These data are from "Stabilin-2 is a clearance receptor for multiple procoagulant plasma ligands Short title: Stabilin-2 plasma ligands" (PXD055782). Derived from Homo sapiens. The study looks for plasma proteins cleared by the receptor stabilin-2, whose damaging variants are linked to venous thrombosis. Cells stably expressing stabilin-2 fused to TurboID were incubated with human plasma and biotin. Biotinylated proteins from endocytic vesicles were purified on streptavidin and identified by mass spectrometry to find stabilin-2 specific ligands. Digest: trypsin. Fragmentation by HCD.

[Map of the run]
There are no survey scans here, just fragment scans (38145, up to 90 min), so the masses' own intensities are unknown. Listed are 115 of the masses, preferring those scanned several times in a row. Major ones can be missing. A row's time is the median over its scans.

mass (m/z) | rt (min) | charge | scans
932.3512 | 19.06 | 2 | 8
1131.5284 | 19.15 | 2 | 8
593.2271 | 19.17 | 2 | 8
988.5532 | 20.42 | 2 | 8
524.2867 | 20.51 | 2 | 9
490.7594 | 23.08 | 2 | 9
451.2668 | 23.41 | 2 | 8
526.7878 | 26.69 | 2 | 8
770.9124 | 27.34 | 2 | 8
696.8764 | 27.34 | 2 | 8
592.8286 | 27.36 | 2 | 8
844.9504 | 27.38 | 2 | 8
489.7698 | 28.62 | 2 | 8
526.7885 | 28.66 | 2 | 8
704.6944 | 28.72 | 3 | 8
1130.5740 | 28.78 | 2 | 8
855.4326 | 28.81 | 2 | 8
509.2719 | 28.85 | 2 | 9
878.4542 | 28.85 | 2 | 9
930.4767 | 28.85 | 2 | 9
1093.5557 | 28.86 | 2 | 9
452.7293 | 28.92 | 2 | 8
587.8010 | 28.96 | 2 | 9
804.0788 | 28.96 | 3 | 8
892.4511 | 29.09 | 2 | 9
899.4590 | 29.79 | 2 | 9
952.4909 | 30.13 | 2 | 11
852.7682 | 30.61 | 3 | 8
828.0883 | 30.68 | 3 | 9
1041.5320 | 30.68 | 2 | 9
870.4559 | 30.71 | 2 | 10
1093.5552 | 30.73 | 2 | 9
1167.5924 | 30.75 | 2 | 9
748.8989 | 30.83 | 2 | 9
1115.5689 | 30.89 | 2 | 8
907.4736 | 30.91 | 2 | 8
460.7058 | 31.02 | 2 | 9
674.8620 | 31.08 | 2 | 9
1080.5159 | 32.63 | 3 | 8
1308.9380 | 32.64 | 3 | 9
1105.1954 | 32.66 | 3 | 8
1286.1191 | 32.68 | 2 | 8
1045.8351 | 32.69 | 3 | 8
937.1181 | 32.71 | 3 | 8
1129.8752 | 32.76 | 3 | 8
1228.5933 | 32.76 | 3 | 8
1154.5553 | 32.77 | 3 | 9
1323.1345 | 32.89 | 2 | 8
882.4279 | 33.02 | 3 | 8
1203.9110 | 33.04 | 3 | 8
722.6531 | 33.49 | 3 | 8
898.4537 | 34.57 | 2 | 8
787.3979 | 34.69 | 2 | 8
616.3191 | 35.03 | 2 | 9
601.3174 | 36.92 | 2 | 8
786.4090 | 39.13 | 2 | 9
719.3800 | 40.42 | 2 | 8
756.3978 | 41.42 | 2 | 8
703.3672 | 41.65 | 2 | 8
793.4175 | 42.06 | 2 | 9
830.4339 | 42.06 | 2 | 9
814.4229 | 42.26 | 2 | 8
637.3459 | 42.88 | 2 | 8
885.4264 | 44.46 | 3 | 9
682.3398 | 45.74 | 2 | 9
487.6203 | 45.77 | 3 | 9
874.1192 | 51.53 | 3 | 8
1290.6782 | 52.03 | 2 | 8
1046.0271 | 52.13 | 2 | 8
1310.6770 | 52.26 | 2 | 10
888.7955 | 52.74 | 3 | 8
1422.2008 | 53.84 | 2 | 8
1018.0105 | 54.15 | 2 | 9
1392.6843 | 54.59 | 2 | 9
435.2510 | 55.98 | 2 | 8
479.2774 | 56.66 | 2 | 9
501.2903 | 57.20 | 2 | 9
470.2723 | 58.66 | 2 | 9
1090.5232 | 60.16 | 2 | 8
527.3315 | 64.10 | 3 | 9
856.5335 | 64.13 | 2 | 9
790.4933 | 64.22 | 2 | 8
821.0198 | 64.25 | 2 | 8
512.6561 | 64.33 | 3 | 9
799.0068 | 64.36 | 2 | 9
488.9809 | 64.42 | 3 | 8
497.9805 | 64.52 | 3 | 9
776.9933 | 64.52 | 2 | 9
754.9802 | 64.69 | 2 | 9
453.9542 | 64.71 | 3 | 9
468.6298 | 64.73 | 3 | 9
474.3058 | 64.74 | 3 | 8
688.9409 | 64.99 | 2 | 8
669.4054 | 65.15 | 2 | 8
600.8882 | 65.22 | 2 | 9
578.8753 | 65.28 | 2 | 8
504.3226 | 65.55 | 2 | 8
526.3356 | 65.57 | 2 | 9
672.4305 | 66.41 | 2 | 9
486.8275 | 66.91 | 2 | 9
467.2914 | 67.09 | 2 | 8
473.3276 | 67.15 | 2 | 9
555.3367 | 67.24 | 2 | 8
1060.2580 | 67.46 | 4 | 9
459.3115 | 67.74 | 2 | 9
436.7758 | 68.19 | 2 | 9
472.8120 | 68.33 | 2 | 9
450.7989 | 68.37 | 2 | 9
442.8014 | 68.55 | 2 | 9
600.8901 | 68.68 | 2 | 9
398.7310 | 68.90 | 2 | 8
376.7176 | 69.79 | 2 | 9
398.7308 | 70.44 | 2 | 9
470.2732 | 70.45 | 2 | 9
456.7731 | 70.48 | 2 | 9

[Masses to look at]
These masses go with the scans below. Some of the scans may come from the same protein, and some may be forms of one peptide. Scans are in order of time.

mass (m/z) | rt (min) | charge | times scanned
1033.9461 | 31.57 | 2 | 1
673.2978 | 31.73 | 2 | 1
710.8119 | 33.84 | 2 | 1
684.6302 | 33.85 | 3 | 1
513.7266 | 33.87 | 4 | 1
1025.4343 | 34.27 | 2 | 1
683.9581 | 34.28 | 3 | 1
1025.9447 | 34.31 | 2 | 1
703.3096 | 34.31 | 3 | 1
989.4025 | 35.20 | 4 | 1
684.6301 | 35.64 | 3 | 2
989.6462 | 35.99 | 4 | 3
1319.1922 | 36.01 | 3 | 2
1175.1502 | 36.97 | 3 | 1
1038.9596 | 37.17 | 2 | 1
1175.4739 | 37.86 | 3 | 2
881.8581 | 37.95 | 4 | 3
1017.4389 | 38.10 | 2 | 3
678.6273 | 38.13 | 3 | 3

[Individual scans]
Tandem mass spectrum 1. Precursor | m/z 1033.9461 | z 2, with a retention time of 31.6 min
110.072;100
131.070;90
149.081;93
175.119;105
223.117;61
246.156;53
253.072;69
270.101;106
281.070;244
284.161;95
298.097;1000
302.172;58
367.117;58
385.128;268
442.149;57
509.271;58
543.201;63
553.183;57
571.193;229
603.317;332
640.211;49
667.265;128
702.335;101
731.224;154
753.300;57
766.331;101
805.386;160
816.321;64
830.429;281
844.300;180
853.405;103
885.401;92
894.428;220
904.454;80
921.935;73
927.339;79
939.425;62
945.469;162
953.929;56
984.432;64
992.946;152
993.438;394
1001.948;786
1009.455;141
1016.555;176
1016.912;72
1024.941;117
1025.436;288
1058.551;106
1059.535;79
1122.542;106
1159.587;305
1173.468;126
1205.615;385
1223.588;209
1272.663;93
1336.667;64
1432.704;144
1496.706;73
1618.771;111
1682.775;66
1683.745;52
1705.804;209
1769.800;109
Suggested sequence: C[Carbamidomethyl]HSGEC[Carbamidomethyl]ITLDKVC[Carbamidomethyl]NM[Oxidation]AR - 0.99
From: Low-density lipoprotein receptor (LDLR, P01130)
Fragment annotation: 110.072 = immonium H; 175.119 = y1; 246.156 = y2; 270.101 = a2; 298.097 = b2; 367.117 = b3-18; 385.128 = b3; 442.149 = b4; 543.201 = a5; 553.183 = b5-18; 571.193 = b5; 667.265 = y5; 702.335 = y6-64; 731.224 = b6; 766.331 = y6; 830.429 = y7-64; 844.300 = b7; 853.405 = y15-64^2; 885.401 = y15^2; 894.428 = y7; 921.935 = y16-64^2; 927.339 = b8-18; 953.929 = y16^2; 1001.948 = precursor-64^2; 1009.455 = y8; 1024.941 = precursor-18^2; 1025.436 = precursor-17^2; 1122.542 = y9; 1159.587 = y10-64; 1173.468 = b10; 1223.588 = y10; 1336.667 = y11; 1432.704 = y12-64; 1496.706 = y12; 1618.771 = y14-64; 1682.775 = y14; 1705.804 = y15-64; 1769.800 = y15

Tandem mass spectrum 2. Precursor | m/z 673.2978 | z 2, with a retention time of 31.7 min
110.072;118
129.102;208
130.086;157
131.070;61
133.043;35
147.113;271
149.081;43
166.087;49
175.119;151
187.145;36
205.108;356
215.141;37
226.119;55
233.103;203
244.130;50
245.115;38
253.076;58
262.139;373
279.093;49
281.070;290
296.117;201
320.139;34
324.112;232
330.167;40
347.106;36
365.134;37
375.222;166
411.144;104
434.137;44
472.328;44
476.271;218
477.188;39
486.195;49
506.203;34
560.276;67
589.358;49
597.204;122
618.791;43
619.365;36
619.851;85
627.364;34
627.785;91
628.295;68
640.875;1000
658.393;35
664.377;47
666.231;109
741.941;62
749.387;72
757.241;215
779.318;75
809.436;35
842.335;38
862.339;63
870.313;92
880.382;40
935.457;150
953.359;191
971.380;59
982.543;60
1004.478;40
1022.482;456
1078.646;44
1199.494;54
Suggested sequence: [Delta:H(2)C(2)]-C[Carbamidomethyl]HSGEC[Carbamidomethyl]ITLDK - 0.85 or something else - 0.15
From: Low-density lipoprotein receptor (LDLR, P01130)
Fragment annotation: 110.072 = immonium H; 129.102 = y1-18; 130.086 = y1-17; 133.043 = immonium C(cam); 147.113 = y1; 187.145 = IT-28 internal; 215.141 = IT internal; 244.130 = y2-18; 245.115 = y2-17; 262.139 = y2; 296.117 = a2; 324.112 = b2; 330.167 = TLD internal; 375.222 = y3; 411.144 = b3; 434.137 = SGEC[Carbamidomethyl] internal; 476.271 = y4; 477.188 = b8-18^2; 486.195 = b8^2; 589.358 = y5; 597.204 = b5; 749.387 = y6; 757.241 = b6; 870.313 = b7; 935.457 = y8; 953.359 = b8-18; 971.380 = b8; 1004.478 = y9-18; 1022.482 = y9; 1199.494 = b10

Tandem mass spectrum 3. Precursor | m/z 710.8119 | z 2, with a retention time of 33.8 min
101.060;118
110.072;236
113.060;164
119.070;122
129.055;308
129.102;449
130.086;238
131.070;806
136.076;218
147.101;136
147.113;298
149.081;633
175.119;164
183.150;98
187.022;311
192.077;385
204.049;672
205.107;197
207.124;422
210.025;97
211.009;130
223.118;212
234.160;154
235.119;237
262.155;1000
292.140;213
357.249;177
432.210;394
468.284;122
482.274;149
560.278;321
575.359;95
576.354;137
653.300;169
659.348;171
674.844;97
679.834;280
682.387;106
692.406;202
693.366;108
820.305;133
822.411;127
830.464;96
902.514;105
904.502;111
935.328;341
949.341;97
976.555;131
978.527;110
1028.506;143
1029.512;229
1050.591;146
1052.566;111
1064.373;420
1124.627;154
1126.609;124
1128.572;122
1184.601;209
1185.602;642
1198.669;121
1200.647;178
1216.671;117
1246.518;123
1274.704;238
Suggested sequence: DC[Carbamidomethyl]RDWSDEPIK - 0.90
From: Low-density lipoprotein receptor (LDLR, P01130) (or a close relative)
Fragment annotation: 129.102 = y1-18; 130.086 = y1-17; 147.113 = y1; 357.249 = y3; 468.284 = y4-18; 653.300 = y10^2; 820.305 = b6; 935.328 = b7; 1064.373 = b8

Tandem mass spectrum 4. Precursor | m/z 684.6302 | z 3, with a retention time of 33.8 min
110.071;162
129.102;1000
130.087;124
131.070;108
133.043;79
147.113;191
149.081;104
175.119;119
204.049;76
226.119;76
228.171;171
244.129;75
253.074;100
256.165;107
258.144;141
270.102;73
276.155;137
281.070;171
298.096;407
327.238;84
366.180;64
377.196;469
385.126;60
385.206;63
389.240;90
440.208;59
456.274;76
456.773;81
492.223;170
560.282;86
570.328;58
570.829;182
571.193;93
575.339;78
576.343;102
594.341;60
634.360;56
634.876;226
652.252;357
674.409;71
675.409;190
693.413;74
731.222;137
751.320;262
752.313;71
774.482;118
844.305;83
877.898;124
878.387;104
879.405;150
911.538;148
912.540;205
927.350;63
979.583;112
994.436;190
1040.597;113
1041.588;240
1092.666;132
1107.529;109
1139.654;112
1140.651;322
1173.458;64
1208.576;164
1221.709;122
Against scan 1, the neutral mass is about 15.01 Da lighter. Shared peaks include scan 1's b2, b3, b5, b6, b7, b10 and y1. Shifted by that mass: scan 1's y5 to 652.252, y6 to 751.320, y7 to 879.405, y8 to 994.436, y9 to 1107.529.
Suggested sequence: C[Carbamidomethyl]HSGEC[Carbamidomethyl]ITLDKVC[Carbamidomethyl]N[Deamidated]MAR - 0.99
From: Low-density lipoprotein receptor (LDLR, P01130)
Fragment annotation: 110.071 = immonium H; 133.043 = a1; 175.119 = y1; 270.102 = a2; 298.096 = b2; 377.196 = y3; 385.126 = b3; 440.208 = y7^2; 492.223 = y4; 571.193 = b5; 652.252 = y5; 731.222 = b6; 751.320 = y6; 844.305 = b7; 877.898 = y15^2; 879.405 = y7; 927.350 = b8-18; 994.436 = y8; 1107.529 = y9; 1173.458 = b10; 1208.576 = y10

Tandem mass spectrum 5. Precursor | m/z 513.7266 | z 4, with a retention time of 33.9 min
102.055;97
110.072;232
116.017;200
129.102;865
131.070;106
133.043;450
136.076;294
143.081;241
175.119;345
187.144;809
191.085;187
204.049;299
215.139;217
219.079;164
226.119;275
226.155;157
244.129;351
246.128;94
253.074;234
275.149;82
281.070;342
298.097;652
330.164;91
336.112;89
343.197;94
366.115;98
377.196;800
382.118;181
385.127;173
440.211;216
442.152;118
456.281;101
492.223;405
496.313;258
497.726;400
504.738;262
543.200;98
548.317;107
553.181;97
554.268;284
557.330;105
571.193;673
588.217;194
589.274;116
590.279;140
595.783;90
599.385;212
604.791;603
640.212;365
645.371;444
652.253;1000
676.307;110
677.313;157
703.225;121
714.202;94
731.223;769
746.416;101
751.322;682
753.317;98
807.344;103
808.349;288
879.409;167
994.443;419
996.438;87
Same neutral mass as scan 4, in a different charge state and at about the same time. Recurring here: scan 4's y1, y3, y4, y5, y6, y7, y7^2 and y8.
Suggested sequence: C[Carbamidomethyl]HSGEC[Carbamidomethyl]ITLDKVC[Carbamidomethyl]N[Deamidated]MAR - 0.99
From: Low-density lipoprotein receptor (LDLR, P01130)
Fragment annotation: 102.055 = immonium E; 110.072 = immonium H; 133.043 = a1; 175.119 = y1; 187.144 = IT-28 internal; 215.139 = IT internal; 244.129 = DK internal; 298.097 = b2; 330.164 = TLD internal; 343.197 = DKV internal; 366.115 = b6^2; 377.196 = y3; 385.127 = b3; 440.211 = y7^2; 442.152 = b4; 456.281 = LDKV internal; 492.223 = y4; 497.726 = y8^2; 543.200 = a5; 553.181 = b5-18; 554.268 = y9^2; 571.193 = b5; 595.783 = y10-18^2; 604.791 = y10^2; 652.253 = y5; 703.225 = a6; 731.223 = b6; 751.322 = y6; 879.409 = y7; 994.443 = y8

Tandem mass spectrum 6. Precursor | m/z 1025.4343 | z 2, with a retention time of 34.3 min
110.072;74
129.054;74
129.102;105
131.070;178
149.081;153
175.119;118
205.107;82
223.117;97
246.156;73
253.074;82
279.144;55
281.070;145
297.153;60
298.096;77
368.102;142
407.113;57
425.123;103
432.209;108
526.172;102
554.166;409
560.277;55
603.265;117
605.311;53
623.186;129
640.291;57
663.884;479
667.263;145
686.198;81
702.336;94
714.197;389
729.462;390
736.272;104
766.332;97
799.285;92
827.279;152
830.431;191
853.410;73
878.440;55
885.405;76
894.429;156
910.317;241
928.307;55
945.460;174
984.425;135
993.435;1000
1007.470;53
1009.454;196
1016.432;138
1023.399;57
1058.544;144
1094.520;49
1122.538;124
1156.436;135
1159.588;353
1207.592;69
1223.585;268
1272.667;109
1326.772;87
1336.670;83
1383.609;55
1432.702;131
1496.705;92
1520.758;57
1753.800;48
Compared with scan 1, the neutral mass is about 17.02 Da lighter. The peaks in common include that scan's y6, y7, y8, y9, y10, y11, y12 and y15^2. Shifted by that mass: that scan's b2 to 281.070, b3 to 368.102, b4 to 425.123, b5 to 554.166, b6 to 714.197.
Suggested sequence: C[Pyro-carbamidomethyl]HSGEC[Carbamidomethyl]ITLDKVC[Carbamidomethyl]NM[Oxidation]AR - 0.75 or something else - 0.25
From: Low-density lipoprotein receptor (LDLR, P01130), if the peptide is right
Fragment annotation: 110.072 = immonium H; 175.119 = y1; 246.156 = y2; 253.074 = a2; 281.070 = b2; 368.102 = b3; 407.113 = b4-18; 425.123 = b4; 526.172 = a5; 554.166 = b5; 603.265 = y5-64; 667.263 = y5; 686.198 = a6; 702.336 = y6-64; 714.197 = b6; 766.332 = y6; 799.285 = a7; 827.279 = b7; 830.431 = y7-64; 885.405 = y15^2; 894.429 = y7; 910.317 = b8-18; 945.460 = y8-64; 993.435 = precursor-64^2; 1009.454 = y8; 1016.432 = precursor-18^2; 1023.399 = b9-18; 1058.544 = y9-64; 1122.538 = y9; 1156.436 = b10; 1159.588 = y10-64; 1223.585 = y10; 1272.667 = y11-64; 1336.670 = y11; 1383.609 = b12; 1432.702 = y12-64; 1496.705 = y12

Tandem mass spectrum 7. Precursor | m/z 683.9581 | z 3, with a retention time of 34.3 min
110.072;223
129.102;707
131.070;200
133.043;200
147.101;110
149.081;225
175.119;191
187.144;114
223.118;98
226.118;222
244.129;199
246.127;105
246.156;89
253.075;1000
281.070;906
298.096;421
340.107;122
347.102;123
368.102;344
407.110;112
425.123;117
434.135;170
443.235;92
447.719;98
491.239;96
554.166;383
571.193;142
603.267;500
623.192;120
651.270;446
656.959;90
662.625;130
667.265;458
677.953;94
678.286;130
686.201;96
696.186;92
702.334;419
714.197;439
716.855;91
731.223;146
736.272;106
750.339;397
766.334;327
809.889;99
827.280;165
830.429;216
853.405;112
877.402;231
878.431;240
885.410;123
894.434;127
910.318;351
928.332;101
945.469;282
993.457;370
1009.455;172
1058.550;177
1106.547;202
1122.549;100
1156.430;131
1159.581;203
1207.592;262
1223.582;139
Compared with scan 1, the neutral mass is about 17.03 Da lighter. The peaks in common include scan 1's y2, y5, y6, y7, y8, y9, y10 and y15^2. Shifted by that mass: scan 1's b2 to 281.070, b3 to 368.102, b4 to 425.123, b5 to 554.166, b6 to 714.197.
Suggested sequence: C[Pyro-carbamidomethyl]HSGEC[Carbamidomethyl]ITLDKVC[Carbamidomethyl]NM[Oxidation]AR - 0.75 or something else - 0.25
From: Low-density lipoprotein receptor (LDLR, P01130), if the peptide is right
Fragment annotation: 110.072 = immonium H; 133.043 = immonium C(cam); 175.119 = y1; 244.129 = DK internal; 246.156 = y2; 253.075 = a2; 281.070 = b2; 340.107 = a3; 347.102 = GEC[Carbamidomethyl] internal; 368.102 = b3; 407.110 = b4-18; 425.123 = b4; 434.135 = SGEC[Carbamidomethyl] internal; 443.235 = y4-64; 447.719 = y7^2; 554.166 = b5; 603.267 = y5-64; 662.625 = precursor-64^3; 667.265 = y5; 677.953 = precursor-18^3; 678.286 = precursor-17^3; 686.201 = a6; 696.186 = b6-18; 702.334 = y6-64; 714.197 = b6; 766.334 = y6; 827.280 = b7; 830.429 = y7-64; 853.405 = y15-64^2; 877.402 = y7-17; 885.410 = y15^2; 894.434 = y7; 910.318 = b8-18; 928.332 = b8; 1009.455 = y8; 1122.549 = y9; 1156.430 = b10; 1159.581 = y10-64; 1223.582 = y10

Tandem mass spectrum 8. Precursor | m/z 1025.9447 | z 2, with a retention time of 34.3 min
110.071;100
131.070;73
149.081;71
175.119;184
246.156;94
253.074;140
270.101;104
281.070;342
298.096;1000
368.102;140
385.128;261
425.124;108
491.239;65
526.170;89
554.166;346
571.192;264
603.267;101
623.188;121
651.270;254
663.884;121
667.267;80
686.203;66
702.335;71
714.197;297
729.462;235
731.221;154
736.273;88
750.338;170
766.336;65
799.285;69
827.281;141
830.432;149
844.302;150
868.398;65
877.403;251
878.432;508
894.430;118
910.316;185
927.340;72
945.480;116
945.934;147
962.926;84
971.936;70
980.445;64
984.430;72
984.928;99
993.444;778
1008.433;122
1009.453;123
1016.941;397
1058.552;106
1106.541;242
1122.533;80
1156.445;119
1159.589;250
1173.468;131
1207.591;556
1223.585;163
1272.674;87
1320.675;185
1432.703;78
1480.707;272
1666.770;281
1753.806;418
Against scan 4, this peptide measures about 0.99 Da lighter. Recurring here: scan 4's b2, b3, b5, b6, b7, b10 and y1. Shifted by that mass: that scan's y4 to 491.239, y5 to 651.270, y6 to 750.338, y9 to 1106.541, y10 to 1207.591.
Suggested sequence: C[Carbamidomethyl]HSGEC[Carbamidomethyl]ITLDKVC[Carbamidomethyl]NMAR - 0.90
From: Low-density lipoprotein receptor (LDLR, P01130)
Fragment annotation: 110.071 = immonium H; 175.119 = y1; 246.156 = y2; 270.101 = a2; 298.096 = b2; 385.128 = b3; 491.239 = y4; 571.192 = b5; 651.270 = y5; 731.221 = b6; 750.338 = y6; 844.302 = b7; 868.398 = y15-18^2; 877.403 = y15^2; 878.432 = y7; 927.340 = b8-18; 945.934 = y16^2; 1016.941 = precursor-18^2; 1106.541 = y9; 1173.468 = b10; 1207.591 = y10; 1320.675 = y11; 1480.707 = y12; 1666.770 = y14; 1753.806 = y15

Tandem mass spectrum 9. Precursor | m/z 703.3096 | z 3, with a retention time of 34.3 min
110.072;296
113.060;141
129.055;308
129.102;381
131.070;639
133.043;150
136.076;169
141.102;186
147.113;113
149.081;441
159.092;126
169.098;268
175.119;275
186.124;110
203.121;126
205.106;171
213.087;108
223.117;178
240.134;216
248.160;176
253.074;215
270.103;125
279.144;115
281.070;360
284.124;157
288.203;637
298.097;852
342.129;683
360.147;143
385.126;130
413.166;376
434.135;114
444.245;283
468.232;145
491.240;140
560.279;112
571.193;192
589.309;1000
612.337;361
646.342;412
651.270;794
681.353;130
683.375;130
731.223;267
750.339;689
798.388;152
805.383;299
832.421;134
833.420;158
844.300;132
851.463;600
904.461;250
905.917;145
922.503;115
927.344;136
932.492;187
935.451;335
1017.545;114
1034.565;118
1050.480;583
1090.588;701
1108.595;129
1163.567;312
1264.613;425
Against scan 8, the neutral mass is about 57.03 Da heavier. Shared peaks include scan 8's b3, b5, b6, b7, y1, y4, y5 and y6. Shifted by that mass, divided by the ion's charge: scan 8's y7 to 935.451, y9 to 1163.567, y10 to 1264.613, y15^2 to 905.917.
Suggested sequence: C[Carbamidomethyl]HSGEC[Carbamidomethyl]ITLDK[Carbamidomethyl]VC[Carbamidomethyl]NMAR - 0.90
From: Low-density lipoprotein receptor (LDLR, P01130)
Fragment annotation: 110.072 = immonium H; 133.043 = a1; 175.119 = y1; 270.103 = a2; 298.097 = b2; 385.126 = b3; 434.135 = SGEC[Carbamidomethyl] internal; 468.232 = y7^2; 491.240 = y4; 571.193 = b5; 651.270 = y5; 731.223 = b6; 750.339 = y6; 844.300 = b7; 905.917 = y15^2; 927.344 = b8-18; 935.451 = y7; 1050.480 = y8; 1163.567 = y9; 1264.613 = y10

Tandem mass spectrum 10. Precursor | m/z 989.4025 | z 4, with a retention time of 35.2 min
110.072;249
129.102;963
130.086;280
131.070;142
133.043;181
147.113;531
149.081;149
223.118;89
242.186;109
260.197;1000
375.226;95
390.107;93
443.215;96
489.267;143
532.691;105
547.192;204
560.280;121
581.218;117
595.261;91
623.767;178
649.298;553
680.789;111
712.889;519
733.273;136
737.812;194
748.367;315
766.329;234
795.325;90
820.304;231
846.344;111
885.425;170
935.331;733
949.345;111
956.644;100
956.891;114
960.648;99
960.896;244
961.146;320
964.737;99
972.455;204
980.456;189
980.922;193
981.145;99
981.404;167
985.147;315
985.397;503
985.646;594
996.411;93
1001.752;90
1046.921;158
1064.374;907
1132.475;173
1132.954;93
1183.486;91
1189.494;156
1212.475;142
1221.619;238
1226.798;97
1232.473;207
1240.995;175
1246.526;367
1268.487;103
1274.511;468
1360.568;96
Against scan 3, this peptide measures about 2533.97 Da heavier. Recurring here: that scan's b6, b7, b8 and y1.
Suggested sequence: DC[Carbamidomethyl]RDWSDEPIKEC[Carbamidomethyl]GTNEC[Carbamidomethyl]LDNNGGC[Carbamidomethyl]SHVC[Carbamidomethyl]NDLK - 0.99
From: Low-density lipoprotein receptor (LDLR, P01130)
Fragment annotation: 110.072 = immonium H; 129.102 = y1-18; 130.086 = y1-17; 133.043 = immonium C(cam); 147.113 = y1; 242.186 = y2-18; 260.197 = y2; 375.226 = y3; 390.107 = C[Carbamidomethyl]ND internal; 443.215 = y7^2; 489.267 = y4; 532.691 = b8^2; 547.192 = b4; 581.218 = b9^2; 595.261 = y10^2; 623.767 = y11^2; 649.298 = y5; 680.789 = y12^2; 733.273 = b5; 737.812 = y13^2; 748.367 = y6; 766.329 = b12^2; 795.325 = y14^2; 820.304 = b6; 846.344 = b13^2; 885.425 = y7; 935.331 = b7; 960.648 = y32^4; 960.896 = y32^4 isotope; 961.146 = y32^4 2nd isotope; 972.455 = y8; 985.147 = precursor-17^4; 985.397 = precursor-17^4 isotope; 985.646 = precursor-17^4 2nd isotope; 996.411 = y17^2; 1046.921 = b17^2; 1064.374 = b8; 1183.486 = b19^2; 1212.475 = y21^2; 1232.473 = b31^3; 1240.995 = b20^2; 1246.526 = y11; 1268.487 = y22-17^2; 1274.511 = b10; 1360.568 = y12

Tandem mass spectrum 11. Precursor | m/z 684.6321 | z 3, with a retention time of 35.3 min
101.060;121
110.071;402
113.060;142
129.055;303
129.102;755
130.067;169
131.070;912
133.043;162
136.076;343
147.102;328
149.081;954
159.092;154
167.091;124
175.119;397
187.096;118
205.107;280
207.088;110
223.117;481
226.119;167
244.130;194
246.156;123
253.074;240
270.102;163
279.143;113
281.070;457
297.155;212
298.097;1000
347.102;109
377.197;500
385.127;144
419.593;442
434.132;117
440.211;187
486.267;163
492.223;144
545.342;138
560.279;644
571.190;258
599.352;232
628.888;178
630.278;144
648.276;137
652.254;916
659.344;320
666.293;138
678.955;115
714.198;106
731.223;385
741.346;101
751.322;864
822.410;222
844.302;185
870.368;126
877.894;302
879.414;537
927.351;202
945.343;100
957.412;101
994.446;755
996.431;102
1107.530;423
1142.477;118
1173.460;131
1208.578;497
The same neutral mass as scan 5, in a different charge state. The peaks in common include that scan's y1, y3, y4, y5, y6, y7, y7^2 and y8.
Suggested sequence: C[Carbamidomethyl]HSGEC[Carbamidomethyl]ITLDKVC[Carbamidomethyl]N[Deamidated]MAR - 0.99
From: Low-density lipoprotein receptor (LDLR, P01130)
Fragment annotation: 110.071 = immonium H; 133.043 = a1; 175.119 = y1; 244.130 = DK internal; 246.156 = y2; 270.102 = a2; 298.097 = b2; 347.102 = GEC[Carbamidomethyl] internal; 377.197 = y3; 385.127 = b3; 434.132 = SGEC[Carbamidomethyl] internal; 440.211 = y7^2; 492.223 = y4; 571.190 = b5; 652.254 = y5; 678.955 = precursor-17^3; 731.223 = b6; 741.346 = y12^2; 751.322 = y6; 844.302 = b7; 877.894 = y15^2; 879.414 = y7; 927.351 = b8-18; 945.343 = b8; 994.446 = y8; 1107.530 = y9; 1173.460 = b10; 1208.578 = y10

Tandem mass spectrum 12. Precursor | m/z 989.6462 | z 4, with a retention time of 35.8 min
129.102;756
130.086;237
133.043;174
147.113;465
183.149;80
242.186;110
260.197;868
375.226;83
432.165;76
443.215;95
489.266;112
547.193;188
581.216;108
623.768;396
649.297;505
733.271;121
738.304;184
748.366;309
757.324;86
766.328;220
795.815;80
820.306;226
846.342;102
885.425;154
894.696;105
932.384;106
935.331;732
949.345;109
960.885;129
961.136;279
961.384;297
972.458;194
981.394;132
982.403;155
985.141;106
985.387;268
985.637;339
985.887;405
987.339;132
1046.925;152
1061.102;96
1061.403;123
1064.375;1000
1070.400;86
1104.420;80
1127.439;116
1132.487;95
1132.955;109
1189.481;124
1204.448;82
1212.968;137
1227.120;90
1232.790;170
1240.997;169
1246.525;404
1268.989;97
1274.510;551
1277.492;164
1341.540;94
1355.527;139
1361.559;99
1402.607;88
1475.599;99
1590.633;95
Compared with scan 10, this peptide measures about 0.97 Da heavier. Recurring here: that scan's y4, y5, y6, y7, y7^2, y8, y11 and y11^2. Shifted by that mass, divided by the ion's charge: that scan's b31^3 to 1232.790, y12 to 1361.559, y13^2 to 738.304, y14^2 to 795.815, y21^2 to 1212.968.
Suggested sequence: DC[Carbamidomethyl]RDWSDEPIKEC[Carbamidomethyl]GTNEC[Carbamidomethyl]LDNN[Deamidated]GGC[Carbamidomethyl]SHVC[Carbamidomethyl]NDLK - 0.99
From: Low-density lipoprotein receptor (LDLR, P01130)
Fragment annotation: 129.102 = y1-18; 130.086 = y1-17; 133.043 = immonium C(cam); 147.113 = y1; 242.186 = y2-18; 260.197 = y2; 375.226 = y3; 432.165 = b3; 443.215 = y7^2; 489.266 = y4; 547.193 = b4; 581.216 = b9^2; 623.768 = y11^2; 649.297 = y5; 733.271 = b5; 738.304 = y13^2; 748.366 = y6; 757.324 = b12-18^2; 766.328 = b12^2; 795.815 = y14^2; 820.306 = b6; 846.342 = b13^2; 885.425 = y7; 894.696 = y23^3; 935.331 = b7; 960.885 = y32^4; 961.136 = y32^4 isotope; 961.384 = y32^4 2nd isotope; 972.458 = y8; 982.403 = b16^2; 985.141 = precursor-18^4; 985.387 = precursor-17^4; 985.637 = precursor-17^4 isotope; 985.887 = precursor-17^4 2nd isotope; 1046.925 = b17^2; 1064.375 = b8; 1132.487 = y9; 1132.955 = y20^2; 1204.448 = y21-17^2; 1212.968 = y21^2; 1232.790 = b31^3; 1240.997 = b20^2; 1246.525 = y11; 1274.510 = b10; 1277.492 = y22^2; 1341.540 = y23^2; 1355.527 = b22^2; 1361.559 = y12; 1402.607 = b11; 1475.599 = y13; 1590.633 = y14

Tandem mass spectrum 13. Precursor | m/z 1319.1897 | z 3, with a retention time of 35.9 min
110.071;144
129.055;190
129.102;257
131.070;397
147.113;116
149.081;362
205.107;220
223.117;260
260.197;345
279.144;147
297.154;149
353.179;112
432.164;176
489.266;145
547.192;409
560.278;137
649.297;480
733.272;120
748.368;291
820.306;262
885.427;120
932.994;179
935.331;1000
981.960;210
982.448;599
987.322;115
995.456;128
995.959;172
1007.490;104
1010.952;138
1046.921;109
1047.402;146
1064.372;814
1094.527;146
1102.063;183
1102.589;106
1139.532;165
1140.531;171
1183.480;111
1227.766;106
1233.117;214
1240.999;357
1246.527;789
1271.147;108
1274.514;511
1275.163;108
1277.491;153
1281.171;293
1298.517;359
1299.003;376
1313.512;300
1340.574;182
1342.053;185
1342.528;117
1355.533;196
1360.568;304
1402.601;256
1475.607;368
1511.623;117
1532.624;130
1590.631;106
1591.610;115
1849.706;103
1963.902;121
Same neutral mass as scan 12, at another charge and at about the same time. The peaks in common include that scan's y4, y5, y6, y7, y11, y13, y14 and y22^2.
Suggested sequence: DC[Carbamidomethyl]RDWSDEPIKEC[Carbamidomethyl]GTNEC[Carbamidomethyl]LDNN[Deamidated]GGC[Carbamidomethyl]SHVC[Carbamidomethyl]NDLK - 0.70 or DC[Carbamidomethyl]RDWSDEPIKEC[Carbamidomethyl]GTNEC[Carbamidomethyl]LDN[Deamidated]NGGC[Carbamidomethyl]SHVC[Carbamidomethyl]NDLK - 0.30
Same sequence; the site is what is uncertain.
From: Low-density lipoprotein receptor (LDLR, P01130)
Fragment annotation for the leading candidate: 110.071 = immonium H; 129.102 = y1-18; 147.113 = y1; 260.197 = y2; 432.164 = b3; 489.266 = y4; 547.192 = b4; 649.297 = y5; 733.272 = b5; 748.368 = y6; 820.306 = b6; 885.427 = y7; 935.331 = b7; 1046.921 = b17^2; 1064.372 = b8; 1183.480 = b19^2; 1240.999 = b20^2; 1246.527 = y11; 1274.514 = b10; 1277.491 = y22^2; 1313.512 = precursor-17^3; 1355.533 = b22^2; 1402.601 = b11; 1475.607 = y13; 1590.631 = y14

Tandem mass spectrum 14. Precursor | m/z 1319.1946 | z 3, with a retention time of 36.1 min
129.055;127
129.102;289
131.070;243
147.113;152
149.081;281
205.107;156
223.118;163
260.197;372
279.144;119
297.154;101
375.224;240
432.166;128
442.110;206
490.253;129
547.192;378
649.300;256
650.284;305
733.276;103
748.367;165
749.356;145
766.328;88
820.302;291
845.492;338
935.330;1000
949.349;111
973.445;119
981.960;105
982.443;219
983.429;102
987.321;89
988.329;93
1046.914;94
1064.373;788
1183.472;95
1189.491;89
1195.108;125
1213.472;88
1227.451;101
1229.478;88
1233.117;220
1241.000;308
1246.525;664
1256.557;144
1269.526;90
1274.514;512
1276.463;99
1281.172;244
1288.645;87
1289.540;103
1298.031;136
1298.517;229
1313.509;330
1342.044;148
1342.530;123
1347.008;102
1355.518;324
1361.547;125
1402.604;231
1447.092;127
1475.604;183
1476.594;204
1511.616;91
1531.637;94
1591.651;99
Same neutral mass as scan 12, at another charge and at about the same time. The peaks in common include that scan's y1, y2, y3, y5, y6, y11, y12 and y13.
Suggested sequence: DC[Carbamidomethyl]RDWSDEPIKEC[Carbamidomethyl]GTNEC[Carbamidomethyl]LDNN[Deamidated]GGC[Carbamidomethyl]SHVC[Carbamidomethyl]NDLK - 0.90 or DC[Carbamidomethyl]RDWSDEPIKEC[Carbamidomethyl]GTNEC[Carbamidomethyl]LDNNGGC[Carbamidomethyl]SHVC[Carbamidomethyl]N[Deamidated]DLK - 0.05
Same sequence; the site is what is uncertain.
From: Low-density lipoprotein receptor (LDLR, P01130)
Fragment annotation for the leading candidate: 129.102 = y1-18; 147.113 = y1; 260.197 = y2; 375.224 = y3; 432.166 = b3; 547.192 = b4; 649.300 = y5; 733.276 = b5; 748.367 = y6; 766.328 = b12^2; 820.302 = b6; 935.330 = b7; 1046.914 = b17^2; 1064.373 = b8; 1183.472 = b19^2; 1189.491 = y10; 1241.000 = b20^2; 1246.525 = y11; 1274.514 = b10; 1298.031 = b21^2; 1313.509 = precursor-17^3; 1347.008 = b22-17^2; 1355.518 = b22^2; 1361.547 = y12; 1402.604 = b11; 1475.604 = y13; 1531.637 = b12

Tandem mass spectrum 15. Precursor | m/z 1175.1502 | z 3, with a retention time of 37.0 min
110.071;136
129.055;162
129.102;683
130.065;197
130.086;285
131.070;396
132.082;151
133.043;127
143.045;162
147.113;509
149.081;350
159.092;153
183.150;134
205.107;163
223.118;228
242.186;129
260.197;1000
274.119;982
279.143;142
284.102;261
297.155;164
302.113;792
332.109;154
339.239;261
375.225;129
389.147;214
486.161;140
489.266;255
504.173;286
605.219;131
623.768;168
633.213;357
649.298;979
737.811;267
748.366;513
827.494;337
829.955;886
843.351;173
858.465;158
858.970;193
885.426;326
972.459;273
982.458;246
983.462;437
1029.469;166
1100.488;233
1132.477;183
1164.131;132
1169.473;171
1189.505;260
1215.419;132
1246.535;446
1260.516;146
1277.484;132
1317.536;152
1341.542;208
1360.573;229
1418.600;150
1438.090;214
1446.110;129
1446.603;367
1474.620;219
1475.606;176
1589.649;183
Compared with scan 10, the neutral mass is about 431.15 Da lighter. The peaks in common include that scan's y5, y6, y7, y8, y11, y11^2, y12 and y13^2. Shifted by that mass: scan 10's b5 to 302.113 (b2 here), b6 to 389.147 (b3 here), b7 to 504.173 (b4 here), b8 to 633.213 (b5 here), b10 to 843.351 (b7 here).
Suggested sequence: DWSDEPIKEC[Carbamidomethyl]GTNEC[Carbamidomethyl]LDNNGGC[Carbamidomethyl]SHVC[Carbamidomethyl]NDLK - 0.99
From: Low-density lipoprotein receptor (LDLR, P01130)
Fragment annotation: 110.071 = immonium H; 129.102 = y1-18; 130.086 = y1-17; 133.043 = immonium C(cam); 147.113 = y1; 159.092 = immonium W; 242.186 = y2-18; 260.197 = y2; 274.119 = a2; 284.102 = b2-18; 302.113 = b2; 332.109 = SDE internal; 339.239 = PIK internal; 375.225 = y3; 389.147 = b3; 486.161 = b4-18; 489.266 = y4; 504.173 = b4; 605.219 = a5; 623.768 = y11^2; 633.213 = b5; 649.298 = y5; 737.811 = y13^2; 748.366 = y6; 843.351 = b7; 885.426 = y7; 972.459 = y8; 1100.488 = b9; 1132.477 = y9; 1169.473 = precursor-17^3; 1189.505 = y10; 1246.535 = y11; 1260.516 = b10; 1317.536 = b11; 1360.573 = y12; 1418.600 = b12; 1438.090 = b25^2; 1446.110 = y25^2; 1446.603 = y25^2 isotope; 1474.620 = y13; 1589.649 = y14

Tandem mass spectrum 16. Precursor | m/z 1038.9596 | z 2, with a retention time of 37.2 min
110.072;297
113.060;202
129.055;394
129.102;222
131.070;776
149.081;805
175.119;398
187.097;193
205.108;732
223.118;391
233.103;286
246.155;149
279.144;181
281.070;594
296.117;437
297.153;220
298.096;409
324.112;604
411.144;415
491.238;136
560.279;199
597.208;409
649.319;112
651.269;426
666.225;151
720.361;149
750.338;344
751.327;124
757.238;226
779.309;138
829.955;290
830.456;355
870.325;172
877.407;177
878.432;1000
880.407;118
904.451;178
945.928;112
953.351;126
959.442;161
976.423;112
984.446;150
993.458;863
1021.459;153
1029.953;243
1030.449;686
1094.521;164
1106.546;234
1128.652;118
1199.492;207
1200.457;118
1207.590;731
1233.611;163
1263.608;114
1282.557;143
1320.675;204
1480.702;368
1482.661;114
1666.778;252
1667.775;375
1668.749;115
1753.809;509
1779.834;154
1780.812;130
Against scan 8, the neutral mass is about 26.03 Da heavier. The peaks in common include scan 8's y9, y10, y11, y12, y14, y15, y15^2 and y16^2. Shifted by that mass: scan 8's b5 to 597.208, b6 to 757.238, b7 to 870.325.
Suggested sequence: [Delta:H(2)C(2)]-C[Carbamidomethyl]HSGEC[Carbamidomethyl]ITLDKVC[Carbamidomethyl]NMAR - 0.90
From: Low-density lipoprotein receptor (LDLR, P01130)
Fragment annotation: 110.072 = immonium H; 175.119 = y1; 246.155 = y2; 296.117 = a2; 324.112 = b2; 411.144 = b3; 491.238 = y4; 597.208 = b5; 651.269 = y5; 750.338 = y6; 757.238 = b6; 870.325 = b7; 877.407 = y15^2; 878.432 = y7; 945.928 = y16^2; 953.351 = b8-18; 993.458 = y8; 1029.953 = precursor-18^2; 1030.449 = precursor-17^2; 1106.546 = y9; 1207.590 = y10; 1320.675 = y11; 1480.702 = y12; 1666.778 = y14; 1667.775 = y14 isotope; 1753.809 = y15

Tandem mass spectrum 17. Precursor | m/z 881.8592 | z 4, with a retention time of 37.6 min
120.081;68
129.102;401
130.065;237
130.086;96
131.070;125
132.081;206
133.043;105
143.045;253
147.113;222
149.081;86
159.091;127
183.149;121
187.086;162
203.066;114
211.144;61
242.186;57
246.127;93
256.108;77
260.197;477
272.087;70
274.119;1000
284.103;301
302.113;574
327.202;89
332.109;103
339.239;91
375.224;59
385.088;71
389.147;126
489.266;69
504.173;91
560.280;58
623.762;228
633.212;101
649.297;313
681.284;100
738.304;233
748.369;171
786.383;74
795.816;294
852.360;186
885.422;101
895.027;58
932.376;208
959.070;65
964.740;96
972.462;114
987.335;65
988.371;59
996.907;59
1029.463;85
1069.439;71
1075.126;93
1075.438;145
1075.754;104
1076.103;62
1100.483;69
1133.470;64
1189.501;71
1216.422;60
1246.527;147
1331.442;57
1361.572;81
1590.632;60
Compared with scan 15, the neutral mass is about 0.98 Da heavier. The peaks in common include that scan's y4, y5, y6, y7, y8, y10, y11 and y11^2. Moved by the same mass, divided by the ion's charge: scan 15's y12 to 1361.572, y13^2 to 738.304, y14 to 1590.632.
Suggested sequence: DWSDEPIKEC[Carbamidomethyl]GTNEC[Carbamidomethyl]LDNN[Deamidated]GGC[Carbamidomethyl]SHVC[Carbamidomethyl]NDLK - 0.98
From: Low-density lipoprotein receptor (LDLR, P01130)
Fragment annotation: 129.102 = y1-18; 130.086 = y1-17; 133.043 = immonium C(cam); 147.113 = y1; 159.091 = immonium W; 183.149 = PI-28 internal; 203.066 = SD internal; 211.144 = PI internal; 242.186 = y2-18; 260.197 = y2; 274.119 = a2; 284.103 = b2-18; 302.113 = b2; 332.109 = SDE internal; 339.239 = PIK internal; 375.224 = y3; 389.147 = b3; 489.266 = y4; 504.173 = b4; 623.762 = y11^2; 633.212 = b5; 649.297 = y5; 681.284 = y12^2; 738.304 = y13^2; 748.369 = y6; 795.816 = y14^2; 852.360 = y15^2; 885.422 = y7; 932.376 = y16^2; 964.740 = y25^3; 972.462 = y8; 988.371 = y17-17^2; 996.907 = y17^2; 1100.483 = b9; 1189.501 = y10; 1246.527 = y11; 1361.572 = y12; 1590.632 = y14

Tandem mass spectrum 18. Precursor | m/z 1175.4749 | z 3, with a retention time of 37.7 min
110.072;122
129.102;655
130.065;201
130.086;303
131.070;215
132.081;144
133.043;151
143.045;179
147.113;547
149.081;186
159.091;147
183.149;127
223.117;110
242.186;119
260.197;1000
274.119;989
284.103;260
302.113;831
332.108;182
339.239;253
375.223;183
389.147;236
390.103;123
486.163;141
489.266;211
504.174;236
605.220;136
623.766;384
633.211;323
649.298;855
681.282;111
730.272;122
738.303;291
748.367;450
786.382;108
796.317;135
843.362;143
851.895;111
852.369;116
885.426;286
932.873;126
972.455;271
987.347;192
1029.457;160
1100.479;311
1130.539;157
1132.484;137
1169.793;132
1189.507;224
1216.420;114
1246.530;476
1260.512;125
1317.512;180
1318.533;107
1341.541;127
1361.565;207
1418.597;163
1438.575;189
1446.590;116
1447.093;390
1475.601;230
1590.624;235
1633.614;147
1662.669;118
The same neutral mass as scan 17, in a different charge state and at about the same time. Shared peaks include scan 17's y10, y11, y11^2, y12, y12^2, y13^2, y14 and y15^2.
Suggested sequence: DWSDEPIKEC[Carbamidomethyl]GTNEC[Carbamidomethyl]LDNN[Deamidated]GGC[Carbamidomethyl]SHVC[Carbamidomethyl]NDLK - 0.99
From: Low-density lipoprotein receptor (LDLR, P01130)
Fragment annotation: 110.072 = immonium H; 129.102 = y1-18; 130.086 = y1-17; 133.043 = immonium C(cam); 147.113 = y1; 159.091 = immonium W; 242.186 = y2-18; 260.197 = y2; 274.119 = a2; 284.103 = b2-18; 302.113 = b2; 332.108 = SDE internal; 339.239 = PIK internal; 375.223 = y3; 389.147 = b3; 486.163 = b4-18; 489.266 = y4; 504.174 = b4; 605.220 = a5; 623.766 = y11^2; 633.211 = b5; 649.298 = y5; 681.282 = y12^2; 730.272 = b6; 738.303 = y13^2; 748.367 = y6; 843.362 = b7; 852.369 = y15^2; 885.426 = y7; 972.455 = y8; 1100.479 = b9; 1132.484 = y9; 1169.793 = precursor-17^3; 1189.507 = y10; 1246.530 = y11; 1260.512 = b10; 1341.541 = y23^2; 1361.565 = y12; 1418.597 = b12; 1438.575 = b25^2; 1446.590 = y25^2; 1447.093 = y25^2 isotope; 1475.601 = y13; 1590.624 = y14

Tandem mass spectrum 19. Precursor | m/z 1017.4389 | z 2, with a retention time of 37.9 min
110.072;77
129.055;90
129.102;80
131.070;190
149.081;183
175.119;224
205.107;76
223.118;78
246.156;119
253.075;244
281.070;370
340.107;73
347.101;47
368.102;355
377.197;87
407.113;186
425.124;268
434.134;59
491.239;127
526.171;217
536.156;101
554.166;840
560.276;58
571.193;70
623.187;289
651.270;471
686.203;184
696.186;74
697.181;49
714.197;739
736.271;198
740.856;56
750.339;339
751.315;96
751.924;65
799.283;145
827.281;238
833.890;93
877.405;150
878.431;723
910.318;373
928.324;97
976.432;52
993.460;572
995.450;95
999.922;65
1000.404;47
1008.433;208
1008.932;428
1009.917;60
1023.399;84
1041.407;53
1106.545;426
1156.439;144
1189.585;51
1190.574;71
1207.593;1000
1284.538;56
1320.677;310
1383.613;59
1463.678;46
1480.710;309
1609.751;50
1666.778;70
Relative to scan 8, the neutral mass is about 17.01 Da lighter. Shared peaks include that scan's y6, y7, y9, y10, y11, y12, y14 and y15^2. Moved by the same mass: that scan's b6 to 714.197, b7 to 827.281, b10 to 1156.439.
Suggested sequence: C[Pyro-carbamidomethyl]HSGEC[Carbamidomethyl]ITLDKVC[Carbamidomethyl]NMAR - 0.75 or something else - 0.25
From: Low-density lipoprotein receptor (LDLR, P01130), if the peptide is right
Fragment annotation: 110.072 = immonium H; 175.119 = y1; 246.156 = y2; 253.075 = a2; 281.070 = b2; 340.107 = a3; 347.101 = GEC[Carbamidomethyl] internal; 368.102 = b3; 377.197 = y3; 407.113 = b4-18; 425.124 = b4; 434.134 = SGEC[Carbamidomethyl] internal; 491.239 = y4; 526.171 = a5; 536.156 = b5-18; 554.166 = b5; 651.270 = y5; 686.203 = a6; 696.186 = b6-18; 714.197 = b6; 740.856 = y12^2; 750.339 = y6; 799.283 = a7; 827.281 = b7; 833.890 = y14^2; 877.405 = y15^2; 878.431 = y7; 910.318 = b8-18; 928.324 = b8; 976.432 = y8-17; 993.460 = y8; 1008.433 = precursor-18^2; 1008.932 = precursor-17^2; 1023.399 = b9-18; 1041.407 = b9; 1106.545 = y9; 1156.439 = b10; 1189.585 = y10-18; 1190.574 = y10-17; 1207.593 = y10; 1284.538 = b11; 1320.677 = y11; 1383.613 = b12; 1463.678 = y12-17; 1480.710 = y12; 1609.751 = y13; 1666.778 = y14

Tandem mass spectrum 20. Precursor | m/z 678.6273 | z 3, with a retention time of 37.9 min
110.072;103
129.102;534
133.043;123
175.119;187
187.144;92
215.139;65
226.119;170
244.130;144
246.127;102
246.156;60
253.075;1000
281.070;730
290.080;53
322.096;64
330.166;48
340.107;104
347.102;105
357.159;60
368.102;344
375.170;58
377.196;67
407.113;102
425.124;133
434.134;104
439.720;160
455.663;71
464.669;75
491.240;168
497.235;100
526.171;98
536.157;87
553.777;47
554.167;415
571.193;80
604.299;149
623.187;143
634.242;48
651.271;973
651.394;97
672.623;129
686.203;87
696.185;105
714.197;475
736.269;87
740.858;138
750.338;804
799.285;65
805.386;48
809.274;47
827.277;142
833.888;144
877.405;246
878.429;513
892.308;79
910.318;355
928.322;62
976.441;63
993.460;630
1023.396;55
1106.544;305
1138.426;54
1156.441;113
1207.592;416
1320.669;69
Relative to scan 8, this peptide measures about 17.01 Da lighter. Shared peaks include that scan's y4, y5, y6, y7, y9, y10, y11 and y15^2. Moved by the same mass: that scan's b5 to 554.167, b6 to 714.197, b7 to 827.277, b10 to 1156.441.
Suggested sequence: C[Pyro-carbamidomethyl]HSGEC[Carbamidomethyl]ITLDKVC[Carbamidomethyl]NMAR - 0.75 or something else - 0.25
From: Low-density lipoprotein receptor (LDLR, P01130), if the peptide is right
Fragment annotation: 110.072 = immonium H; 133.043 = immonium C(cam); 175.119 = y1; 187.144 = IT-28 internal; 215.139 = IT internal; 244.130 = DK internal; 246.156 = y2; 253.075 = a2; 281.070 = b2; 290.080 = EC[Carbamidomethyl] internal; 330.166 = TLD internal; 340.107 = a3; 347.102 = GEC[Carbamidomethyl] internal; 357.159 = C[Carbamidomethyl]IT-18 internal; 368.102 = b3; 375.170 = C[Carbamidomethyl]IT internal; 377.196 = y3; 407.113 = b4-18; 425.124 = b4; 434.134 = SGEC[Carbamidomethyl] internal; 439.720 = y7^2; 455.663 = b8-18^2; 464.669 = b8^2; 491.240 = y4; 497.235 = y8^2; 526.171 = a5; 536.157 = b5-18; 553.777 = y9^2; 554.167 = b5; 604.299 = y10^2; 634.242 = y5-17; 651.271 = y5; 672.623 = precursor-18^3; 686.203 = a6; 696.185 = b6-18; 714.197 = b6; 740.858 = y12^2; 750.338 = y6; 799.285 = a7; 805.386 = y13^2; 809.274 = b7-18; 827.277 = b7; 833.888 = y14^2; 877.405 = y15^2; 878.429 = y7; 910.318 = b8-18; 928.322 = b8; 976.441 = y8-17; 993.460 = y8; 1023.396 = b9-18; 1106.544 = y9; 1138.426 = b10-18; 1156.441 = b10; 1207.592 = y10; 1320.669 = y11

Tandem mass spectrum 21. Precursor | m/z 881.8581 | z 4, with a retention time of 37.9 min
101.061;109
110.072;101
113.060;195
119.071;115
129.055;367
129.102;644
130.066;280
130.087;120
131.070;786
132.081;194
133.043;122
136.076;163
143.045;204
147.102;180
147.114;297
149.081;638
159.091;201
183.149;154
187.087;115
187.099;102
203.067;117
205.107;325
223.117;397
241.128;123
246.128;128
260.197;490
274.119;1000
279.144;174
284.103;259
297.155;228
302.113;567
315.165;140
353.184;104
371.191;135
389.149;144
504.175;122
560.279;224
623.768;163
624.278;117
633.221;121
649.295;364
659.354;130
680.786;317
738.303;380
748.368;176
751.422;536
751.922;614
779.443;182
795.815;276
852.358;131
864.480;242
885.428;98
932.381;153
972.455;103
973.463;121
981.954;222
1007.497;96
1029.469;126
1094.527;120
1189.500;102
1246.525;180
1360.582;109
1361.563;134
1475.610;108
The same neutral mass as scan 18, at another charge and at about the same time. Shared peaks include that scan's y8, y10, y11, y11^2, y12, y13, y13^2 and y15^2.
Suggested sequence: DWSDEPIKEC[Carbamidomethyl]GTNEC[Carbamidomethyl]LDNN[Deamidated]GGC[Carbamidomethyl]SHVC[Carbamidomethyl]NDLK - 0.60 or DWSDEPIKEC[Carbamidomethyl]GTNEC[Carbamidomethyl]LDN[Deamidated]NGGC[Carbamidomethyl]SHVC[Carbamidomethyl]NDLK - 0.35
Same sequence; the site is what is uncertain.
From: Low-density lipoprotein receptor (LDLR, P01130)
Fragment annotation for the leading candidate: 110.072 = immonium H; 129.102 = y1-18; 130.087 = y1-17; 133.043 = immonium C(cam); 147.114 = y1; 159.091 = immonium W; 260.197 = y2; 274.119 = a2; 284.103 = b2-18; 302.113 = b2; 389.149 = b3; 504.175 = b4; 623.768 = y11^2; 633.221 = b5; 649.295 = y5; 738.303 = y13^2; 748.368 = y6; 795.815 = y14^2; 852.358 = y15^2; 885.428 = y7; 932.381 = y16^2; 972.455 = y8; 973.463 = y8 isotope; 1189.500 = y10; 1246.525 = y11; 1361.563 = y12; 1475.610 = y13

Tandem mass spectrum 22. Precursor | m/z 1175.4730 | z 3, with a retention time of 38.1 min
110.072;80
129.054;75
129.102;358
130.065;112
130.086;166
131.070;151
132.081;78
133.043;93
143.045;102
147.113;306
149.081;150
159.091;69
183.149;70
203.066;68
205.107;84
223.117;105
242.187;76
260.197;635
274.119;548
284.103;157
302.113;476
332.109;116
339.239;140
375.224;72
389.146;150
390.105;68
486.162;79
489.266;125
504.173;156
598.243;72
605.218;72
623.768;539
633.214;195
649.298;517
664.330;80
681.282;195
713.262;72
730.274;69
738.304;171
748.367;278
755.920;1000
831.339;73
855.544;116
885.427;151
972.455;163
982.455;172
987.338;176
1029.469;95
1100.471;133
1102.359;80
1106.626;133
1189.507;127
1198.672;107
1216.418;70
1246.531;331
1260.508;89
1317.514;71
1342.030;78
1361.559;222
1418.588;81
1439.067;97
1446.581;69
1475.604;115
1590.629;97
Same precursor as scan 18 and at about the same time. Recurring here: that scan's y10, y11, y11^2, y12, y12^2, y13, y13^2 and y14.
Suggested sequence: DWSDEPIKEC[Carbamidomethyl]GTNEC[Carbamidomethyl]LDNN[Deamidated]GGC[Carbamidomethyl]SHVC[Carbamidomethyl]NDLK - 0.99
From: Low-density lipoprotein receptor (LDLR, P01130)
Fragment annotation: 110.072 = immonium H; 129.102 = y1-18; 130.086 = y1-17; 133.043 = immonium C(cam); 147.113 = y1; 159.091 = immonium W; 203.066 = SD internal; 242.187 = y2-18; 260.197 = y2; 274.119 = a2; 284.103 = b2-18; 302.113 = b2; 332.109 = SDE internal; 339.239 = PIK internal; 375.224 = y3; 389.146 = b3; 390.105 = C[Carbamidomethyl]ND internal; 486.162 = b4-18; 489.266 = y4; 504.173 = b4; 605.218 = a5; 623.768 = y11^2; 633.214 = b5; 649.298 = y5; 681.282 = y12^2; 730.274 = b6; 738.304 = y13^2; 748.367 = y6; 831.339 = b14^2; 885.427 = y7; 972.455 = y8; 1189.507 = y10; 1246.531 = y11; 1260.508 = b10; 1361.559 = y12; 1418.588 = b12; 1475.604 = y13; 1590.629 = y14

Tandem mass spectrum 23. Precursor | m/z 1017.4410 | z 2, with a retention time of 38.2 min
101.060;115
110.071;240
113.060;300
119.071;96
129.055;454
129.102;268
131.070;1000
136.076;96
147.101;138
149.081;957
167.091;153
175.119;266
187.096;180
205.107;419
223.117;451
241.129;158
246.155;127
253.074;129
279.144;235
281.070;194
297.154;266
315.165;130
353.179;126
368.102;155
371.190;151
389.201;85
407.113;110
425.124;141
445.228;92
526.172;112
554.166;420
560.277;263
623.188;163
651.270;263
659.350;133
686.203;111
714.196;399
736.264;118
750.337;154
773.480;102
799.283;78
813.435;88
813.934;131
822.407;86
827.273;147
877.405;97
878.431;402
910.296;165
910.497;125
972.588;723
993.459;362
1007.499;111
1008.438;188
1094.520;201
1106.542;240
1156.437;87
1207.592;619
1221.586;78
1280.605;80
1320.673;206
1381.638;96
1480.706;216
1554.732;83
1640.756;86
Relative to scan 8, this peptide measures about 17.01 Da lighter. The peaks in common include that scan's y5, y6, y7, y9, y10, y11, y12 and y15^2. Moved by the same mass: that scan's b10 to 1156.437.
Suggested sequence: C[Pyro-carbamidomethyl]HSGEC[Carbamidomethyl]ITLDKVC[Carbamidomethyl]NMAR - 0.75 or something else - 0.25
From: Low-density lipoprotein receptor (LDLR, P01130), if the peptide is right
Fragment annotation: 110.071 = immonium H; 175.119 = y1; 246.155 = y2; 253.074 = a2; 281.070 = b2; 368.102 = b3; 407.113 = b4-18; 425.124 = b4; 526.172 = a5; 554.166 = b5; 651.270 = y5; 686.203 = a6; 714.196 = b6; 750.337 = y6; 799.283 = a7; 827.273 = b7; 877.405 = y15^2; 878.431 = y7; 993.459 = y8; 1008.438 = precursor-18^2; 1106.542 = y9; 1156.437 = b10; 1207.592 = y10; 1320.673 = y11; 1480.706 = y12

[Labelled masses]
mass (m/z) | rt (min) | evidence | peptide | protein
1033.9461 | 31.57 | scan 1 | C[Carbamidomethyl]HSGEC[Carbamidomethyl]ITLDKVC[Carbamidomethyl]NM[Oxidation]AR | LDLR
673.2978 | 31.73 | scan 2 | [Delta:H(2)C(2)]-C[Carbamidomethyl]HSGEC[Carbamidomethyl]ITLDK | LDLR
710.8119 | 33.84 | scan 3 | DC[Carbamidomethyl]RDWSDEPIK | LDLR (or a close relative)
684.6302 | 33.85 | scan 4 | C[Carbamidomethyl]HSGEC[Carbamidomethyl]ITLDKVC[Carbamidomethyl]N[Deamidated]MAR | LDLR
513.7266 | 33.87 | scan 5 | C[Carbamidomethyl]HSGEC[Carbamidomethyl]ITLDKVC[Carbamidomethyl]N[Deamidated]MAR | LDLR
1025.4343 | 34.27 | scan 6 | C[Pyro-carbamidomethyl]HSGEC[Carbamidomethyl]ITLDKVC[Carbamidomethyl]NM[Oxidation]AR (uncertain) | LDLR, if the peptide is right
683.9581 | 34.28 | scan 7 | C[Pyro-carbamidomethyl]HSGEC[Carbamidomethyl]ITLDKVC[Carbamidomethyl]NM[Oxidation]AR (uncertain) | LDLR, if the peptide is right
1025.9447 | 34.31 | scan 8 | C[Carbamidomethyl]HSGEC[Carbamidomethyl]ITLDKVC[Carbamidomethyl]NMAR | LDLR
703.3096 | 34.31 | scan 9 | C[Carbamidomethyl]HSGEC[Carbamidomethyl]ITLDK[Carbamidomethyl]VC[Carbamidomethyl]NMAR | LDLR
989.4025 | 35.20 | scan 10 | DC[Carbamidomethyl]RDWSDEPIKEC[Carbamidomethyl]GTNEC[Carbamidomethyl]LDNNGGC[Carbamidomethyl]SHVC[Carbamidomethyl]NDLK | LDLR
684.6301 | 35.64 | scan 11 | C[Carbamidomethyl]HSGEC[Carbamidomethyl]ITLDKVC[Carbamidomethyl]N[Deamidated]MAR | LDLR
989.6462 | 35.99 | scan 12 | DC[Carbamidomethyl]RDWSDEPIKEC[Carbamidomethyl]GTNEC[Carbamidomethyl]LDNN[Deamidated]GGC[Carbamidomethyl]SHVC[Carbamidomethyl]NDLK | LDLR
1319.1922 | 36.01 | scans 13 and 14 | DC[Carbamidomethyl]RDWSDEPIKEC[Carbamidomethyl]GTNEC[Carbamidomethyl]LDNN[Deamidated]GGC[Carbamidomethyl]SHVC[Carbamidomethyl]NDLK (site uncertain) | LDLR
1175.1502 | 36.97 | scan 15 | DWSDEPIKEC[Carbamidomethyl]GTNEC[Carbamidomethyl]LDNNGGC[Carbamidomethyl]SHVC[Carbamidomethyl]NDLK | LDLR
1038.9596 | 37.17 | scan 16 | [Delta:H(2)C(2)]-C[Carbamidomethyl]HSGEC[Carbamidomethyl]ITLDKVC[Carbamidomethyl]NMAR | LDLR
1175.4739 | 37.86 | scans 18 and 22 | DWSDEPIKEC[Carbamidomethyl]GTNEC[Carbamidomethyl]LDNN[Deamidated]GGC[Carbamidomethyl]SHVC[Carbamidomethyl]NDLK | LDLR
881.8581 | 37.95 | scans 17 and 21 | DWSDEPIKEC[Carbamidomethyl]GTNEC[Carbamidomethyl]LDNN[Deamidated]GGC[Carbamidomethyl]SHVC[Carbamidomethyl]NDLK | LDLR
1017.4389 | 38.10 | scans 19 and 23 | C[Pyro-carbamidomethyl]HSGEC[Carbamidomethyl]ITLDKVC[Carbamidomethyl]NMAR (uncertain) | LDLR, if the peptide is right
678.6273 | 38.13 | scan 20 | C[Pyro-carbamidomethyl]HSGEC[Carbamidomethyl]ITLDKVC[Carbamidomethyl]NMAR (uncertain) | LDLR, if the peptide is right

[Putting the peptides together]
- Scans 1, 2, 3, 4, 5, 8, 9, 10, 11, 12, 13, 14, 15, 16, 17, 18, 21 and 22: 5 peptides of Low-density lipoprotein receptor (LDLR, P01130). These scans cover residues 284-333 of its 860 residues. 1 of the peptides could also come from a close relative. Scans 6, 7, 19, 20 and 23 may belong here too.